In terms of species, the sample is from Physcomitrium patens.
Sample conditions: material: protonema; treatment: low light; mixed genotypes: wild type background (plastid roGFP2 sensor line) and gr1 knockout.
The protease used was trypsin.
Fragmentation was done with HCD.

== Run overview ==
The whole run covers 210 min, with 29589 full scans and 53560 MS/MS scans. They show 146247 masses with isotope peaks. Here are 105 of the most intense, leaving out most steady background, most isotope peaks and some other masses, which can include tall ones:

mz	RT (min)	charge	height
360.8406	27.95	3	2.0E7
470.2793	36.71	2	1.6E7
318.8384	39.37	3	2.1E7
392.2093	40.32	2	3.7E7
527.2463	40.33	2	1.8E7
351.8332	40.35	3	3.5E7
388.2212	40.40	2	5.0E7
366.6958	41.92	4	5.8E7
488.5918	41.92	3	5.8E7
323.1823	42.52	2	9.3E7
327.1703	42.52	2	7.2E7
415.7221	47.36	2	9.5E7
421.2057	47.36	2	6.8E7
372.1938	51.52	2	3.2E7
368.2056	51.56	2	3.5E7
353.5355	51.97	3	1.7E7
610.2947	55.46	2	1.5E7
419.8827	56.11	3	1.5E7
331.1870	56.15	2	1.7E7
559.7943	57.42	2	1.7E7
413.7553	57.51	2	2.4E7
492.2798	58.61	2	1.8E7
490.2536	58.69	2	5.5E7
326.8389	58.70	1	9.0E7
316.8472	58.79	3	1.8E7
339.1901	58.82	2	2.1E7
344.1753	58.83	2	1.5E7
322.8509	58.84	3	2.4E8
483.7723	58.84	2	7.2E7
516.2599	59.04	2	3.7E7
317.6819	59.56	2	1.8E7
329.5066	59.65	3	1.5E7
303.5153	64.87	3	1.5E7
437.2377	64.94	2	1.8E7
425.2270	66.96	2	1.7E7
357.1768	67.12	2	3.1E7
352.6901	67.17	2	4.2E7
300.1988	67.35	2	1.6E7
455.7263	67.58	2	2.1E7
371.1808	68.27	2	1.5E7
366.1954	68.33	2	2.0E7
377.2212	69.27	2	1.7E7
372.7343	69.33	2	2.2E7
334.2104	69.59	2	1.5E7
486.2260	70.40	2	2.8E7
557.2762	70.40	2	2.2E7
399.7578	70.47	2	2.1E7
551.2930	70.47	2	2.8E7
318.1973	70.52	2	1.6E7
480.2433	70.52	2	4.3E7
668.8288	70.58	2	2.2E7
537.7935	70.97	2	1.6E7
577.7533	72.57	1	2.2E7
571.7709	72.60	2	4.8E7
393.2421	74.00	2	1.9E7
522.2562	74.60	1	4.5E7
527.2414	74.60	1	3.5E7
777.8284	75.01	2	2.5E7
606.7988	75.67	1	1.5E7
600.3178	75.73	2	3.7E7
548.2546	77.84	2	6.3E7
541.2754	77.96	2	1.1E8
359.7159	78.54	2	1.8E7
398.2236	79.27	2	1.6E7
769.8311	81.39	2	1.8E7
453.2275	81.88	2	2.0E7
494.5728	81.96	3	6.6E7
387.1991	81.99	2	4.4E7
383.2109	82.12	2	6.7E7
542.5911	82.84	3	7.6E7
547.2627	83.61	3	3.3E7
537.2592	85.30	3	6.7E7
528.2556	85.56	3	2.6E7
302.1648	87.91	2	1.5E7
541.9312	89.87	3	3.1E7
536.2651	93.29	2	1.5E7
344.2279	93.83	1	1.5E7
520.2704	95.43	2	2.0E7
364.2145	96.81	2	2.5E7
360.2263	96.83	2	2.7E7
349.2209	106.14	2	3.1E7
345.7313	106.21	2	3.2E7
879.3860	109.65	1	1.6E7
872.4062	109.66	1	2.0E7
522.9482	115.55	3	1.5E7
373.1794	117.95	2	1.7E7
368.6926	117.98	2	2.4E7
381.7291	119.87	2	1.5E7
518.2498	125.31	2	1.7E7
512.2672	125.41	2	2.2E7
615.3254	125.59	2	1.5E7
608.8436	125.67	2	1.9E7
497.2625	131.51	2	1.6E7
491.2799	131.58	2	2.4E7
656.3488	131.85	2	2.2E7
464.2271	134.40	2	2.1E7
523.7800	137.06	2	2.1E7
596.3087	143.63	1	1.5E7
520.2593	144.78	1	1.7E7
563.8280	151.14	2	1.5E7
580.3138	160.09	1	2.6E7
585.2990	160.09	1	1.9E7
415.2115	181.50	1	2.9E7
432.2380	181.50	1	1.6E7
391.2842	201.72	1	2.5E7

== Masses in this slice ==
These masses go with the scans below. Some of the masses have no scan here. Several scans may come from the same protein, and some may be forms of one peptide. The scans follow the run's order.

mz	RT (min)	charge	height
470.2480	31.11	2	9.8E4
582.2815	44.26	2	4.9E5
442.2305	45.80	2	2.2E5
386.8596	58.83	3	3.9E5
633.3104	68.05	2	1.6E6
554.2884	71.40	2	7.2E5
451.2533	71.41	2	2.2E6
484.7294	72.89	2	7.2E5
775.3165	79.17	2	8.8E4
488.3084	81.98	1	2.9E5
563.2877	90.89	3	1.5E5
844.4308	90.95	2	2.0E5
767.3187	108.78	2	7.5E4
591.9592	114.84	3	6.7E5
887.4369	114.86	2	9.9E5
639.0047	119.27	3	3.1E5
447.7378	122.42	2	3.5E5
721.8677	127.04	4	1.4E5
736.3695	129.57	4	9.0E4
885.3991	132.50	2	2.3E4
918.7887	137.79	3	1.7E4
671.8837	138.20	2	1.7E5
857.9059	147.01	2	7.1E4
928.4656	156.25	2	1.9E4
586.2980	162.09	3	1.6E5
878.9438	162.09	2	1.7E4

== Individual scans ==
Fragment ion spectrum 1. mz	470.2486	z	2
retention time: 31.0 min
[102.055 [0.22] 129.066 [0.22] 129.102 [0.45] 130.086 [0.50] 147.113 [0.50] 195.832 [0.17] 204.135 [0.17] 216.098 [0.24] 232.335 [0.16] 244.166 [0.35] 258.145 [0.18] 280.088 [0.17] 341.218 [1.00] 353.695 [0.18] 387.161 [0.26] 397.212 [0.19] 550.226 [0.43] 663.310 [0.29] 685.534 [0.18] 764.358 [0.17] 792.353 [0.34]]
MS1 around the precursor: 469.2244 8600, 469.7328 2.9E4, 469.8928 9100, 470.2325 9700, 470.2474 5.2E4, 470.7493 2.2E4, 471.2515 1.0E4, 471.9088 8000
Explained peaks: y(1) 147.113, y(2) 244.166, y(3) 341.218, b(2) 129.066, b(3) 216.098, y(1)-H2O 129.102, y(1)-NH3 130.086, y(7)-H2O 2+ 353.695, y(8)-H2O 2+ 397.212
Best match: AGSNTPAPPK
Match probability: 98%

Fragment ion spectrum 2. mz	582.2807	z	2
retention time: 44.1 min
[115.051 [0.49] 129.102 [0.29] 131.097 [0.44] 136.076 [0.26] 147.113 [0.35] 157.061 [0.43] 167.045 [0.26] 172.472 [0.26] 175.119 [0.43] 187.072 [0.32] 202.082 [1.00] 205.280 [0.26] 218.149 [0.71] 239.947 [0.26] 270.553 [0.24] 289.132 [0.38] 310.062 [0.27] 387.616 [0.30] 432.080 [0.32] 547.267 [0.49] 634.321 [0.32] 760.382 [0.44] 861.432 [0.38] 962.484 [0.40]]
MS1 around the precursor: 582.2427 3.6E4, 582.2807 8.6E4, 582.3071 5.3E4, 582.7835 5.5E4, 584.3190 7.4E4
Explained peaks: y(1) 147.113, y(2) 218.149, y(5) 547.267, y(7) 760.382, y(8) 861.432, y(9) 962.484, b(2) 202.082, y(1)-H2O 129.102, DA internal 187.072
Best match: SNTTNVVDDAK
Match probability: 99%

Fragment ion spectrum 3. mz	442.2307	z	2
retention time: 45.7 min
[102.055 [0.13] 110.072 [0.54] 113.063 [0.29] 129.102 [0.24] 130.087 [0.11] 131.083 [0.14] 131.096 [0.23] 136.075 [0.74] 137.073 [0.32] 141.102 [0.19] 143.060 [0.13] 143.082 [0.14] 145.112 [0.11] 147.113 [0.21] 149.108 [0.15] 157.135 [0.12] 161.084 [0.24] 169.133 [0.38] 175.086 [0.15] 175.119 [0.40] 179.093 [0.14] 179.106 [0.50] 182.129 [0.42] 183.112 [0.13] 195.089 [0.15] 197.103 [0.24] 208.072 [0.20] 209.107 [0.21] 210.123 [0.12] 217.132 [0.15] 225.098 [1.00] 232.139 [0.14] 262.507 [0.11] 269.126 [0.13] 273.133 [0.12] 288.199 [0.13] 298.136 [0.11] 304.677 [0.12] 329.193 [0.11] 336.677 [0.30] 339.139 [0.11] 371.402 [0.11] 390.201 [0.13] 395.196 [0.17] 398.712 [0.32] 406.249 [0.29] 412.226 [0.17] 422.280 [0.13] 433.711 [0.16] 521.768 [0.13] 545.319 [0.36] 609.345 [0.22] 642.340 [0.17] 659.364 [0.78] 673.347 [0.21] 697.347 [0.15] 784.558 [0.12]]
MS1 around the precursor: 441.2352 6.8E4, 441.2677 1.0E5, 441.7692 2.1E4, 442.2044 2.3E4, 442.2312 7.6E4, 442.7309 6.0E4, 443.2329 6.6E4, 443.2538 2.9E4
Explained peaks: y(1) 175.119, y(2) 288.199, y(4) 545.319, y(5) 659.364, y(6) 2+ 398.712, b(2) 225.098, b(3) 339.139, y(5)-NH3 642.340, y(6)-NH3 2+ 390.201, a(2) 197.103, precursor-NH3 2+ 433.711, H immonium 110.072
Best match: SHNWALR
Match probability: 70%
Competing matches: another sequence or form 30%

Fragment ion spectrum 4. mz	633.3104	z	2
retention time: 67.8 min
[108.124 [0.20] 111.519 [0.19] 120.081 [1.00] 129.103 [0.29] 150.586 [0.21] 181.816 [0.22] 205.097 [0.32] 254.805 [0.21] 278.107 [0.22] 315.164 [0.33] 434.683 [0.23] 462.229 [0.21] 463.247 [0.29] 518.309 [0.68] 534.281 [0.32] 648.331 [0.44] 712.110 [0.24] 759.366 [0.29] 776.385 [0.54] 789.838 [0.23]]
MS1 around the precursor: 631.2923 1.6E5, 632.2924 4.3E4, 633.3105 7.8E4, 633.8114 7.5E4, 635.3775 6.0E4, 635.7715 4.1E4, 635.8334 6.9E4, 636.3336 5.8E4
Explained peaks: y(5) 463.247, y(6) 534.281, y(7) 648.331, y(8) 776.385, b(2) 205.097, y(1)-H2O 129.103, y(8)-NH3 759.366, F immonium 120.081
Best match: FGDGLQNAGSTAK
Match probability: 90%

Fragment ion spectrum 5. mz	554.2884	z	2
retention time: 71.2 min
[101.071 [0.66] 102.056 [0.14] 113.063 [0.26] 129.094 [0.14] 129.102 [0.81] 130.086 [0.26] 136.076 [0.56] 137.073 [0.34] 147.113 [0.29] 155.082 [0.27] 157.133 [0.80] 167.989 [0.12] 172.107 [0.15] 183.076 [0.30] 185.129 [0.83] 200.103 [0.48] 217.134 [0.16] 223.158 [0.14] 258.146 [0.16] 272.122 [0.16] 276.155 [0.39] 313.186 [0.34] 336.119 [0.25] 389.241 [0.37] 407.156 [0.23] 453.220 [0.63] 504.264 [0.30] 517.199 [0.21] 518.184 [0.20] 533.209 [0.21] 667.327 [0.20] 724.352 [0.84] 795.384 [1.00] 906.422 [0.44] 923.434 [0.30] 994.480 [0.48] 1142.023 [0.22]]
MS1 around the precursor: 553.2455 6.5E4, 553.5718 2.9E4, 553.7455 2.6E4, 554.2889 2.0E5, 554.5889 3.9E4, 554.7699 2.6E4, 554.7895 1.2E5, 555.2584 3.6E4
Explained peaks: y(1) 147.113, y(2) 276.155, y(3) 389.241, y(4) 504.264, y(5) 667.327, y(6) 724.352, y(7) 795.384, y(8) 923.434, y(9) 994.480, b(2) 185.129, b(3) 313.186, y(1)-H2O 129.102, y(1)-NH3 130.086, y(2)-H2O 258.146, y(8)-NH3 906.422, y(8)-H2O 2+ 453.220, a(2) 157.133, AQ-CO internal 172.107, AQ internal 200.103, GYD internal 336.119, AGYD internal 407.156, Q immonium 101.071, E immonium 102.056, Y immonium 136.076
Best match: IAQAGYDIEK
Match probability: 99%

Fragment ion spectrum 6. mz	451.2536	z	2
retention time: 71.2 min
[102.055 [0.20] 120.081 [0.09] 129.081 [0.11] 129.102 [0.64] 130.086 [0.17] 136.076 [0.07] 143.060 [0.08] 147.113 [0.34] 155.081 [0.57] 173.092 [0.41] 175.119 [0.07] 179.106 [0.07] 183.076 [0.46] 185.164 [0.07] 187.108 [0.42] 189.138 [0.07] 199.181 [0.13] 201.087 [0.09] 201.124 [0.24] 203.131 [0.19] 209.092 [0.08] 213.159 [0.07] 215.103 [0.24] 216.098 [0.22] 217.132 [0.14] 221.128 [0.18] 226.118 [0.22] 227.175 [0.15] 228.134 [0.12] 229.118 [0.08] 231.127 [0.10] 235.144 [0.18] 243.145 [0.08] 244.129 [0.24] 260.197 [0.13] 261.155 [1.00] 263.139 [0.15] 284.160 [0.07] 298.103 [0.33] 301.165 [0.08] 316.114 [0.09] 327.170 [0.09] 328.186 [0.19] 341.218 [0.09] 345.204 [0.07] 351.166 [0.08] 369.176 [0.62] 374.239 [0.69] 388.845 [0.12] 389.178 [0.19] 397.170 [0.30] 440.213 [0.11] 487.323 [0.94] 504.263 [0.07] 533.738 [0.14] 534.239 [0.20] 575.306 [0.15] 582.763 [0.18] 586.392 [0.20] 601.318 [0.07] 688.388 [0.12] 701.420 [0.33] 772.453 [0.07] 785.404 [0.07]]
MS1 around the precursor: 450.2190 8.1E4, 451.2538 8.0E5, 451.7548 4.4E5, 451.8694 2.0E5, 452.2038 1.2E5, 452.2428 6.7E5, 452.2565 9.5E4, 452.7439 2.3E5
Explained peaks: y(1) 147.113, y(2) 261.155, y(3) 374.239, y(4) 487.323, y(5) 586.392, y(6) 701.420, y(7) 772.453, b(2) 201.087, b(3) 316.114, y(1)-H2O 129.102, y(1)-NH3 130.086, y(2)-H2O 243.145, y(2)-NH3 244.129, b(2)-H2O 183.076, b(3)-H2O 298.103, b(4)-H2O 397.170, a(1) 102.055, a(2) 173.092, VL-CO internal 185.164, DV-CO internal 187.108, LL-CO internal 199.181, VL internal 213.159, DV internal 215.103, LL internal 227.175, LN internal 228.134, DVL internal 328.186, LLN internal 341.218
Best match: EADVLLNK
Match probability: 99%

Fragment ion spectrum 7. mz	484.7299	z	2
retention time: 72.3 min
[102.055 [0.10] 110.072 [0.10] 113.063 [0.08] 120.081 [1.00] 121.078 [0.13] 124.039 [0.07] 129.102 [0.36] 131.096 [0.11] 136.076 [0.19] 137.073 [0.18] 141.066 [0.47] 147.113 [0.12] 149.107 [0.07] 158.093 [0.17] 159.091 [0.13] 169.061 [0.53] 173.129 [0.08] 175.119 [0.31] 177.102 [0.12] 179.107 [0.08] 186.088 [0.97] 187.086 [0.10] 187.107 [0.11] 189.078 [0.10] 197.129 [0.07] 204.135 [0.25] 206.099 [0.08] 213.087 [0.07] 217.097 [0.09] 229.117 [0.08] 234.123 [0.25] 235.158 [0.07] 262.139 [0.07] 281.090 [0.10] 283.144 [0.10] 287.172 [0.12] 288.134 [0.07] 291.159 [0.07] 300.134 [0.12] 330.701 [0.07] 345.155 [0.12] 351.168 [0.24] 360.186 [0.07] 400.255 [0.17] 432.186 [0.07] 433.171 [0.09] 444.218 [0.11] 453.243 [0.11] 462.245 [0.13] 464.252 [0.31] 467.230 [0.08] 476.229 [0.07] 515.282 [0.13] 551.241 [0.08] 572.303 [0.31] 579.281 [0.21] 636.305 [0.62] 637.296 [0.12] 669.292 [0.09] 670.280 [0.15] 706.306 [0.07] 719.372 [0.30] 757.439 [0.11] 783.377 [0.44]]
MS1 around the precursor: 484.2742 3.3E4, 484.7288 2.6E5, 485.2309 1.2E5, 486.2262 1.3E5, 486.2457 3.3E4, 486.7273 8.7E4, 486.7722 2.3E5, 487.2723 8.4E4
Explained peaks: y(1) 147.113, y(2) 204.135, y(3) 351.168, y(4) 464.252, y(5) 579.281, y(6) 636.305, y(7) 783.377, b(2) 186.088, y(1)-H2O 129.102, y(2)-NH3 187.107, y(3)-CH4SO 287.172, y(4)-CH4SO 400.255, y(5)-CH4SO 515.282, y(6)-CH4SO 572.303, y(7)-CH4SO 719.372, b(2)-NH3 169.061, a(2) 158.093, DL internal 229.117, F immonium 120.081
Best match: ANFGDLM[+15.9949]GK
Match probability: 99%

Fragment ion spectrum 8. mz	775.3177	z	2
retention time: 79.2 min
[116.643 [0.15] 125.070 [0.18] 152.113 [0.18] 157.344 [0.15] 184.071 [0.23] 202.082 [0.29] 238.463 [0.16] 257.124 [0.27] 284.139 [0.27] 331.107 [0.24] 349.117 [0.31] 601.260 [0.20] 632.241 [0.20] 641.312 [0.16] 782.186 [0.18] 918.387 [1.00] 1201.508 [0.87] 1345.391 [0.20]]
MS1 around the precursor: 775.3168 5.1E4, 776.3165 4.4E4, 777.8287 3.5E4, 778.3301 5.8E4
Explained peaks: y(8) 918.387, y(10) 1201.508, y(10) 2+ 601.260, b(3) 202.082, b(4) 349.117, b(6) 632.241, b(3)-H2O 184.071, b(4)-H2O 331.107, PW internal 284.139
Best match: GSGM[+15.9949]PWPGDESEER
Match probability: 60%
Competing matches: another sequence or form 40%

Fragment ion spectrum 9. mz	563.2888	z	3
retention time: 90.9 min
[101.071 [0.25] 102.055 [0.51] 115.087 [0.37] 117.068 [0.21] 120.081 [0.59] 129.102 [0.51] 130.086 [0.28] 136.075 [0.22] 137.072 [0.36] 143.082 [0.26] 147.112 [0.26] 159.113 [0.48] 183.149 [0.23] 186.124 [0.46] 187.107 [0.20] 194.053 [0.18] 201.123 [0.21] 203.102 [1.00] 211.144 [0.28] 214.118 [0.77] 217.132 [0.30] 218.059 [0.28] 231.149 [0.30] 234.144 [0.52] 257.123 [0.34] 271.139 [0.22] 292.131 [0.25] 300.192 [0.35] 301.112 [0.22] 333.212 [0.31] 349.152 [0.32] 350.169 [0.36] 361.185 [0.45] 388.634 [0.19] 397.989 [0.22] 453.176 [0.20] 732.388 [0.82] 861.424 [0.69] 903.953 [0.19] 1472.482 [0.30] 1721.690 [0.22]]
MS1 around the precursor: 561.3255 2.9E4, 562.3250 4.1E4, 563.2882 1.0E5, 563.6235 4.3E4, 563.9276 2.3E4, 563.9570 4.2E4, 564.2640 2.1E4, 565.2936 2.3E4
Explained peaks: y(1) 147.112, y(2) 234.144, y(3) 333.212, y(7) 732.388, y(8) 861.424, b(2) 143.082, b(3) 271.139, y(1)-H2O 129.102, y(1)-NH3 130.086, a(2) 115.087, EGN internal 301.112, Q immonium 101.071, E immonium 102.055
Best match: AAQQLESVEGNEVVSK
Match probability: 90%

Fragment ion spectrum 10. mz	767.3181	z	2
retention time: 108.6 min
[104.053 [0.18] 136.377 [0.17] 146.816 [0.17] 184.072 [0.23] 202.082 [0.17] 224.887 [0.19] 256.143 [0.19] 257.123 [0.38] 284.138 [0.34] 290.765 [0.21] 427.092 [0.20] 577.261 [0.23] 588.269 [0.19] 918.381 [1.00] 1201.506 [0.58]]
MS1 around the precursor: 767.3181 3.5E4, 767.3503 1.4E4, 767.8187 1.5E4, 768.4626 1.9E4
Explained peaks: y(8) 918.381, y(10) 1201.506, b(3) 202.082, b(3)-H2O 184.072, PW-CO internal 256.143, PW internal 284.138, M immonium 104.053
Best match: GSGMPWPGDESEER
Match probability: 60%
Competing matches: another sequence or form 40%

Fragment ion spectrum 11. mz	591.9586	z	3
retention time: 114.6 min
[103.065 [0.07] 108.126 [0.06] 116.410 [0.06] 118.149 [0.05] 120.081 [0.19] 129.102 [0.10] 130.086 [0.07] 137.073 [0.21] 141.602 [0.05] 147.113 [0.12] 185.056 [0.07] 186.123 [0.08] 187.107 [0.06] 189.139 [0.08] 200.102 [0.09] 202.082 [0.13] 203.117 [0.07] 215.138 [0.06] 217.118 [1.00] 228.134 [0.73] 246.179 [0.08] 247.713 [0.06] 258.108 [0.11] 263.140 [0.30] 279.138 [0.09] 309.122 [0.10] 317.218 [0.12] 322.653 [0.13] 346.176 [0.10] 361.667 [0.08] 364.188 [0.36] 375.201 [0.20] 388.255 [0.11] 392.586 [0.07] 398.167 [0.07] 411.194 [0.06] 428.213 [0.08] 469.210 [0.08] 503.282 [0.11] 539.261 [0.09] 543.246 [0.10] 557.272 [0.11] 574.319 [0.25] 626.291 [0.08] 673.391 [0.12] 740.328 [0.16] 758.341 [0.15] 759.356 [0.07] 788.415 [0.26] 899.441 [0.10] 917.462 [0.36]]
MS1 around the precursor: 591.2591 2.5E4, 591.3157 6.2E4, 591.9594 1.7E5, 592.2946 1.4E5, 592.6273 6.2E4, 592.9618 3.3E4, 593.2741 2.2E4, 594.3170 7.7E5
Explained peaks: y(1) 147.113, y(2) 246.179, y(3) 317.218, y(4) 388.255, y(5) 503.282, y(6) 574.319, y(7) 673.391, y(8) 788.415, y(9) 917.462, b(2) 200.102, b(7) 557.272, b(9) 758.341, y(1)-H2O 129.102, y(1)-NH3 130.086, y(9)-H2O 899.441, b(5)-NH3 398.167, b(7)-H2O 539.261, b(8)-H2O 626.291, b(9)-H2O 740.328, ADA internal 258.108
Best match: QAGSAAASNVEDVADAAVK
Match probability: 99%

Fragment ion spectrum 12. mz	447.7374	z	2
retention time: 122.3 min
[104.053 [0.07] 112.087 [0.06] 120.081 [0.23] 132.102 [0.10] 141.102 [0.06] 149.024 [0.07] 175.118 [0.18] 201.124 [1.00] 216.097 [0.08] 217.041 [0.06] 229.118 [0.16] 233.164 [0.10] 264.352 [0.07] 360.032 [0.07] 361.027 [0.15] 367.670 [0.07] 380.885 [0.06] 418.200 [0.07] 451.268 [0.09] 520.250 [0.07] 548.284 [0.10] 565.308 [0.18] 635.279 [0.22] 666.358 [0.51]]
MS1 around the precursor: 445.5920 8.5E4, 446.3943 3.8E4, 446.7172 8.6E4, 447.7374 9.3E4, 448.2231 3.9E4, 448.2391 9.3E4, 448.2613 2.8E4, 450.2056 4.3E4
Explained peaks: y(1) 175.118, y(3) 451.268, y(4) 565.308, y(5) 666.358, b(2) 229.118, y(4)-NH3 548.284, a(2) 201.124, TN internal 216.097, R-NH3 immonium 112.087
Best match: DLTNYLR
Match probability: 95%

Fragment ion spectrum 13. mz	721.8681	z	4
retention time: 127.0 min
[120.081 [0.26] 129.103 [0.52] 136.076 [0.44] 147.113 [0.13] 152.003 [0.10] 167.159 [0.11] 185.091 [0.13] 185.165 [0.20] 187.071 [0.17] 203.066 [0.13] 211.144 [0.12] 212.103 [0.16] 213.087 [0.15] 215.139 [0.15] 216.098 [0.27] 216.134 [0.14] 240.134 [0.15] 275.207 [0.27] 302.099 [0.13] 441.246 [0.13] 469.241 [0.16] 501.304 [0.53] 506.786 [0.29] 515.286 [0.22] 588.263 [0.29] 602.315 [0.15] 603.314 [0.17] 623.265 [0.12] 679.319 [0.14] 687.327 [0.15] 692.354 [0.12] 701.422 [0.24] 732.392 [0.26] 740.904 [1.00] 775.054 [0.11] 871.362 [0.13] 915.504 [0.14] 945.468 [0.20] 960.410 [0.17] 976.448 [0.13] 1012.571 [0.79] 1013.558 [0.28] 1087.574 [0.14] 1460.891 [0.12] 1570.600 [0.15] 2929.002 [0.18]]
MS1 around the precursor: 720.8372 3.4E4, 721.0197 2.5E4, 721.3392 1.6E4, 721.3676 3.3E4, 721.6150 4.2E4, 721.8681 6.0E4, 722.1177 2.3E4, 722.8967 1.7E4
Explained peaks: y(1) 147.113, y(2) 275.207, y(4) 501.304, y(6) 701.422, y(8) 915.504, y(9) 1012.571, y(9) 2+ 506.786, y(14) 2+ 740.904, b(2) 216.134, b(6) 588.263, b(7) 687.327, b(10) 960.410, y(1)-H2O 129.103, y(14)-NH3 2+ 732.392, b(9)-H2O 871.362, PD-CO internal 185.091, AD internal 187.071, SD internal 203.066, LP internal 211.144, PN internal 212.103, PD internal 213.087, NT internal 216.098, ADD internal 302.099, PNGSL internal 469.241
Best match: SKADDAVSDANTNLPNGSLPDVSLPEKK at M+2
Match probability: 85%
Competing matches: another sequence or form 15%

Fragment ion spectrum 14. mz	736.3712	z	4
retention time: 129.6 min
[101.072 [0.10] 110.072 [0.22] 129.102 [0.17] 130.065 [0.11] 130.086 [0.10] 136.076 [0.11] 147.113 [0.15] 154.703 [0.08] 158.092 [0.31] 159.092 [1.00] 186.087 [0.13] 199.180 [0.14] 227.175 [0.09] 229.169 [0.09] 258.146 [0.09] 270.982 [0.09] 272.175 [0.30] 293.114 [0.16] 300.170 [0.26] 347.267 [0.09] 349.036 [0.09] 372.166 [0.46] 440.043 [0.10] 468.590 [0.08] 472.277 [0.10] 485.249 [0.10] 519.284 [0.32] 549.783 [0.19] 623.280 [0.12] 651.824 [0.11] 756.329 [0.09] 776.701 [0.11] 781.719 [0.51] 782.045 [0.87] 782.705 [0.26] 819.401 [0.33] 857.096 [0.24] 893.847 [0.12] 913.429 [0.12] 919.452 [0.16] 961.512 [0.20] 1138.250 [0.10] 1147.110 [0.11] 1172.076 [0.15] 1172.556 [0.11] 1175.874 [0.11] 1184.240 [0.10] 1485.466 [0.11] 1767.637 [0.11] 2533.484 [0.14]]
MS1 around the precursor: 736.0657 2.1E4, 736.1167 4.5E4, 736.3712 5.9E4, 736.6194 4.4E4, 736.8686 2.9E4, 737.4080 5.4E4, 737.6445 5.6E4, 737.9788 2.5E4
Explained peaks: y(1) 147.113, y(4) 519.284, y(9) 961.512, y(10) 2+ 549.783, y(21) 3+ 781.719, y(22) 3+ 819.401, y(23) 3+ 857.096, b(2) 186.087, b(3) 372.166, b(4) 485.249, y(1)-H2O 129.102, y(1)-NH3 130.086, y(2)-NH3 258.146, b(16)-NH3 2+ 913.429, a(2) 158.092, II-CO internal 199.180, II internal 227.175, WI-CO internal 272.175, YE internal 293.114, WI internal 300.170, Q immonium 101.072, H immonium 110.072, Y immonium 136.076, W immonium 159.092
Best match: NAWIIPTNRPEGSYENHGAVQSPFQK at M+2
Match probability: 85%
Competing matches: another sequence or form 15%

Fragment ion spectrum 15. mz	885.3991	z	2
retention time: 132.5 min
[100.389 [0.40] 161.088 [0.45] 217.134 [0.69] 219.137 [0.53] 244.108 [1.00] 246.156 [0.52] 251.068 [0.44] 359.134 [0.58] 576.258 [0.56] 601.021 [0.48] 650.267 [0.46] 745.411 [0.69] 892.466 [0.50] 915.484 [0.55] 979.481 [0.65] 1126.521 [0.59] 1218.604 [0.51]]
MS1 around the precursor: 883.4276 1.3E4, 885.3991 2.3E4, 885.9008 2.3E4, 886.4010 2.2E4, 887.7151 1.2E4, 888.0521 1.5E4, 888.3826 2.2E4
Explained peaks: y(2) 246.156, y(7) 745.411, y(8) 892.466, y(9) 979.481, y(10) 1126.521, b(2) 244.108, b(3) 359.134, y(9)-CH4SO 915.484, y(12)-CH4SO 1218.604
Best match: GWDEGVM[+15.9949]SM[+15.9949]SIGEIAR
Match probability: 90%

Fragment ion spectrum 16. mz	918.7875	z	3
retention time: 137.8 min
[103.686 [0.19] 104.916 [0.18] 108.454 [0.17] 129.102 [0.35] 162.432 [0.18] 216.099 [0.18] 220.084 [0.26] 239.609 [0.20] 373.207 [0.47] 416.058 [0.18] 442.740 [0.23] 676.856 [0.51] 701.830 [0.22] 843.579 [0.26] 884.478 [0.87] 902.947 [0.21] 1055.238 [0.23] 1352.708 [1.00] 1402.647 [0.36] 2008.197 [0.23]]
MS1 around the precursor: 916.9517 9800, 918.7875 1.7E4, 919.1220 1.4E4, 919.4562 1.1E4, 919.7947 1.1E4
Explained peaks: y(3) 373.207, y(8) 884.478, y(8) 2+ 442.740, y(13) 1352.708, y(13) 2+ 676.856, b(14) 1402.647, b(14) 2+ 701.830, y(1)-H2O 129.102, NT internal 216.099
Best match: SKADDAVSDANTNLPNGSLPDVSLPEK
Match probability: 60%
Competing matches: another sequence or form 40%

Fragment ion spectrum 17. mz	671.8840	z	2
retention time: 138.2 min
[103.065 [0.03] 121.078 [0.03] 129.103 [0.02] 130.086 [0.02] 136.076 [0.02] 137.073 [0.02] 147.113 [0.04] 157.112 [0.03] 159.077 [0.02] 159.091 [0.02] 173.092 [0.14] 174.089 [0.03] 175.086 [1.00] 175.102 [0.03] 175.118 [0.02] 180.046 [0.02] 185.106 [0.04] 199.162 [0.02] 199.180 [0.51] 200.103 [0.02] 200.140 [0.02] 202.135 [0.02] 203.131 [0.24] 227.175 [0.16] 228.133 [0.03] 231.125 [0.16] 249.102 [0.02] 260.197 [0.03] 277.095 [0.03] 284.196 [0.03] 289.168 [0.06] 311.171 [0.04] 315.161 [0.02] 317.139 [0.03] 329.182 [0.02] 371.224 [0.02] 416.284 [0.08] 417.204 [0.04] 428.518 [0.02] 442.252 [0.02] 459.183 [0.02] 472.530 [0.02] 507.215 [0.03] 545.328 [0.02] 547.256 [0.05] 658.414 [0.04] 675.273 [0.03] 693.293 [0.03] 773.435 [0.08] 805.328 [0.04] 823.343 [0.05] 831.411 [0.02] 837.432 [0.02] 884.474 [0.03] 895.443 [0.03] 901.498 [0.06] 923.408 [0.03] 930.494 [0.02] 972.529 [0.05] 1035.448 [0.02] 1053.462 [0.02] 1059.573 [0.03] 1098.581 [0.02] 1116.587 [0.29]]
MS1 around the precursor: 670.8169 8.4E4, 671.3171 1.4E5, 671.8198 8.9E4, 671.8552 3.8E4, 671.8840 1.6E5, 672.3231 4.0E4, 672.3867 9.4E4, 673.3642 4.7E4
Explained peaks: y(1) 147.113, y(2) 260.197, y(4) 416.284, y(5) 545.328, y(6) 658.414, y(7) 773.435, y(8) 901.498, y(9) 972.529, y(10) 1059.573, y(11) 1116.587, b(2) 227.175, b(3) 284.196, b(4) 371.224, y(1)-H2O 129.103, y(1)-NH3 130.086, y(8)-NH3 884.474, y(8)-H2O 2+ 442.252, y(11)-H2O 1098.581, a(2) 199.180, LGSA internal 329.182
Best match: LLGSAQDIEGVIK
Match probability: 99%

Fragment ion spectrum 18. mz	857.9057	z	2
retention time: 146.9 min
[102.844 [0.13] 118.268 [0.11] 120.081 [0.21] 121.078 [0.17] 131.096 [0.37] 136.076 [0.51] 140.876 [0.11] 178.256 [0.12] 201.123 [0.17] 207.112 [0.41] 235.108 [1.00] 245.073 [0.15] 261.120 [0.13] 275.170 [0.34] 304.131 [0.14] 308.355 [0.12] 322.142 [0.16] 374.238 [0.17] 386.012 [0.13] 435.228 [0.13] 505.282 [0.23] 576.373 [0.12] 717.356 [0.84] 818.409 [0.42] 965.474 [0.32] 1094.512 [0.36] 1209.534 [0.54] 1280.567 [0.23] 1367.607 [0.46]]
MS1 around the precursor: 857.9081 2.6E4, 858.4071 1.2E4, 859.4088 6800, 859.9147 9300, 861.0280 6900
Explained peaks: y(3) 275.170, y(4) 374.238, y(5) 505.282, y(7) 717.356, y(8) 818.409, y(9) 965.474, y(10) 1094.512, y(11) 1209.534, y(12) 1280.567, y(13) 1367.607, b(2) 235.108, b(4) 435.228, y(2)-NH3 201.123, a(2) 207.112, DE internal 245.073, F immonium 120.081, Y immonium 136.076
Best match: YAISADEFTPDMVGAK
Match probability: 99%

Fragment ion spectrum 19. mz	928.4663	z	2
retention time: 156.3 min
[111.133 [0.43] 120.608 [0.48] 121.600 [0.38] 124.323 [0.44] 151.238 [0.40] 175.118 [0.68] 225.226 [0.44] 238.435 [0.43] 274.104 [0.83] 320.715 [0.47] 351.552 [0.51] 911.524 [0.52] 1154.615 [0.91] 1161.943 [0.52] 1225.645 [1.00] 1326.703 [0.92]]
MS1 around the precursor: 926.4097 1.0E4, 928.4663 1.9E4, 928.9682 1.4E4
Explained peaks: y(1) 175.118, y(7) 911.524, y(9) 1154.615, y(10) 1225.645, y(11) 1326.703, b(3) 274.104
Best match: TGDQQTAQDSYIFLLR
Match probability: 90%

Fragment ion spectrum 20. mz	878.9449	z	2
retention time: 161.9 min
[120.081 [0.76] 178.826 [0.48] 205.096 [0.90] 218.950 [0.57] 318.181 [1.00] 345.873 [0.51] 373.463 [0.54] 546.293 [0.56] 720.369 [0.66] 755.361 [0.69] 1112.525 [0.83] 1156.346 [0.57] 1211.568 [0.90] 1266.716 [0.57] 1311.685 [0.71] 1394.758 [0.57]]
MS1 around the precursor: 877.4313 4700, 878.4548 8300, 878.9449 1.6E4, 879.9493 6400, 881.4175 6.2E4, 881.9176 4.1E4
Explained peaks: y(6) 755.361, y(9) 1112.525, y(10) 1211.568, y(12) 2+ 720.369, b(2) 205.096, b(3) 318.181, b(5) 546.293, F immonium 120.081
Best match: GFIEVVDELEHVQDK
Match probability: 90%

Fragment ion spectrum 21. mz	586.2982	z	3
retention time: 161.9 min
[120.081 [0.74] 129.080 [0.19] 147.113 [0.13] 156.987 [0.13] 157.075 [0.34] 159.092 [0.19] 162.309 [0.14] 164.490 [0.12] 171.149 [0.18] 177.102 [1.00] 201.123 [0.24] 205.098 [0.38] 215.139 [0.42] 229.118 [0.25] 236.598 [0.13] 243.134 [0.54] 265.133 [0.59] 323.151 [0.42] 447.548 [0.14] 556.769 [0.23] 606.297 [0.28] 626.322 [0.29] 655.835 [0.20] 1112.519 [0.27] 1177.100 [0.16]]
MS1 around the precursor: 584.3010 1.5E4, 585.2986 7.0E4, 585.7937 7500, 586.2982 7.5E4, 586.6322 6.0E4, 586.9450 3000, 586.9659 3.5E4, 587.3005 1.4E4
Explained peaks: y(1) 147.113, y(5) 626.322, y(9) 1112.519, y(9) 2+ 556.769, y(10) 2+ 606.297, y(11) 2+ 655.835, b(2) 205.098, a(2) 177.102, EV-CO internal 201.123, IE-CO internal 215.139, EV internal 229.118, IE internal 243.134, F immonium 120.081
Best match: GFIEVVDELEHVQDK
Match probability: 90%

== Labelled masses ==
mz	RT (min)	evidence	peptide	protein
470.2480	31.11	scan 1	AGSNTPAPPK	Uncharacterized protein (A0A2K1K6D3)
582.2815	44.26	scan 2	SNTTNVVDDAK	Uncharacterized protein (A0A2K1IX92)
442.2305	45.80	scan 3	SHNWALR (uncertain)	Uncharacterized protein (A0A2K1K6D3), if the peptide is right
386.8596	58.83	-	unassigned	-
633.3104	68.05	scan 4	FGDGLQNAGSTAK	Uncharacterized protein (A0A2K1IX92)
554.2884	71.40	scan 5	IAQAGYDIEK	Uncharacterized protein (A0A2K1K6D3)
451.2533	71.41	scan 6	EADVLLNK	Uncharacterized protein (A0A2K1IX92)
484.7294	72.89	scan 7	ANFGDLM[+15.9949]GK	Uncharacterized protein (A0A2K1IX92)
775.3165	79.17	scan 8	GSGM[+15.9949]PWPGDESEER (uncertain)	Uncharacterized protein (A0A2K1K6D3), if the peptide is right
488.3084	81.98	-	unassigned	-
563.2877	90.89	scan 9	AAQQLESVEGNEVVSK	Uncharacterized protein (A0A2K1K6D3)
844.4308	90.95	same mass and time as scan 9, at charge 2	AAQQLESVEGNEVVSK	Uncharacterized protein (A0A2K1K6D3)
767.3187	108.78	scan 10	GSGMPWPGDESEER (uncertain)	Uncharacterized protein (A0A2K1K6D3), if the peptide is right
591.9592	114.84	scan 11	QAGSAAASNVEDVADAAVK	Uncharacterized protein (A0A2K1IX92)
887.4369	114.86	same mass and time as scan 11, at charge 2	QAGSAAASNVEDVADAAVK	Uncharacterized protein (A0A2K1IX92)
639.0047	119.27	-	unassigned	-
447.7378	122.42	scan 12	DLTNYLR	Uncharacterized protein (A0A2K1K6D3)
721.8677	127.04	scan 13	SKADDAVSDANTNLPNGSLPDVSLPEKK at M+2	Uncharacterized protein (A0A2K1IX92)
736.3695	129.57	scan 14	NAWIIPTNRPEGSYENHGAVQSPFQK at M+2	Uncharacterized protein (A0A2K1K6D3)
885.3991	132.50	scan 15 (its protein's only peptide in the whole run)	GWDEGVM[+15.9949]SM[+15.9949]SIGEIAR	peptidylprolyl isomerase (A0A2K1L9Z1) (rests on one peptide)
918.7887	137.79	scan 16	SKADDAVSDANTNLPNGSLPDVSLPEK (uncertain)	Uncharacterized protein (A0A2K1IX92), if the peptide is right
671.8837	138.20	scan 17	LLGSAQDIEGVIK	Uncharacterized protein (A0A2K1K6D3)
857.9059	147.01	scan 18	YAISADEFTPDMVGAK	Uncharacterized protein (A0A2K1K6D3)
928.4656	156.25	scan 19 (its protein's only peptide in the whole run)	TGDQQTAQDSYIFLLR	Carboxypeptidase (A0A2K1KCP9) (rests on one peptide)
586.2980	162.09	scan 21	GFIEVVDELEHVQDK	Uncharacterized protein (A0A2K1K6D3)
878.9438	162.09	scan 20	GFIEVVDELEHVQDK	Uncharacterized protein (A0A2K1K6D3)

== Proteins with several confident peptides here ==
- Scans 1, 5, 9, 12, 14, 17, 18, 20 and 21: 8 peptides of Uncharacterized protein (LOC112285932, A0A2K1K6D3). These scans cover residues 155-180, 346-355, 363-378, 716-722, 972-986, 1102-1117 and 1385-1407 of its 1420 residues. Scans 3, 8 and 10 may belong here too.
- Scans 2, 4, 6, 7, 11 and 13: 6 peptides of Uncharacterized protein (LOC112272658, A0A2K1IX92). These scans cover residues 107-114, 127-158, 169-177, 211-221 and 246-273 of its 278 residues. Scan 16 may belong here too.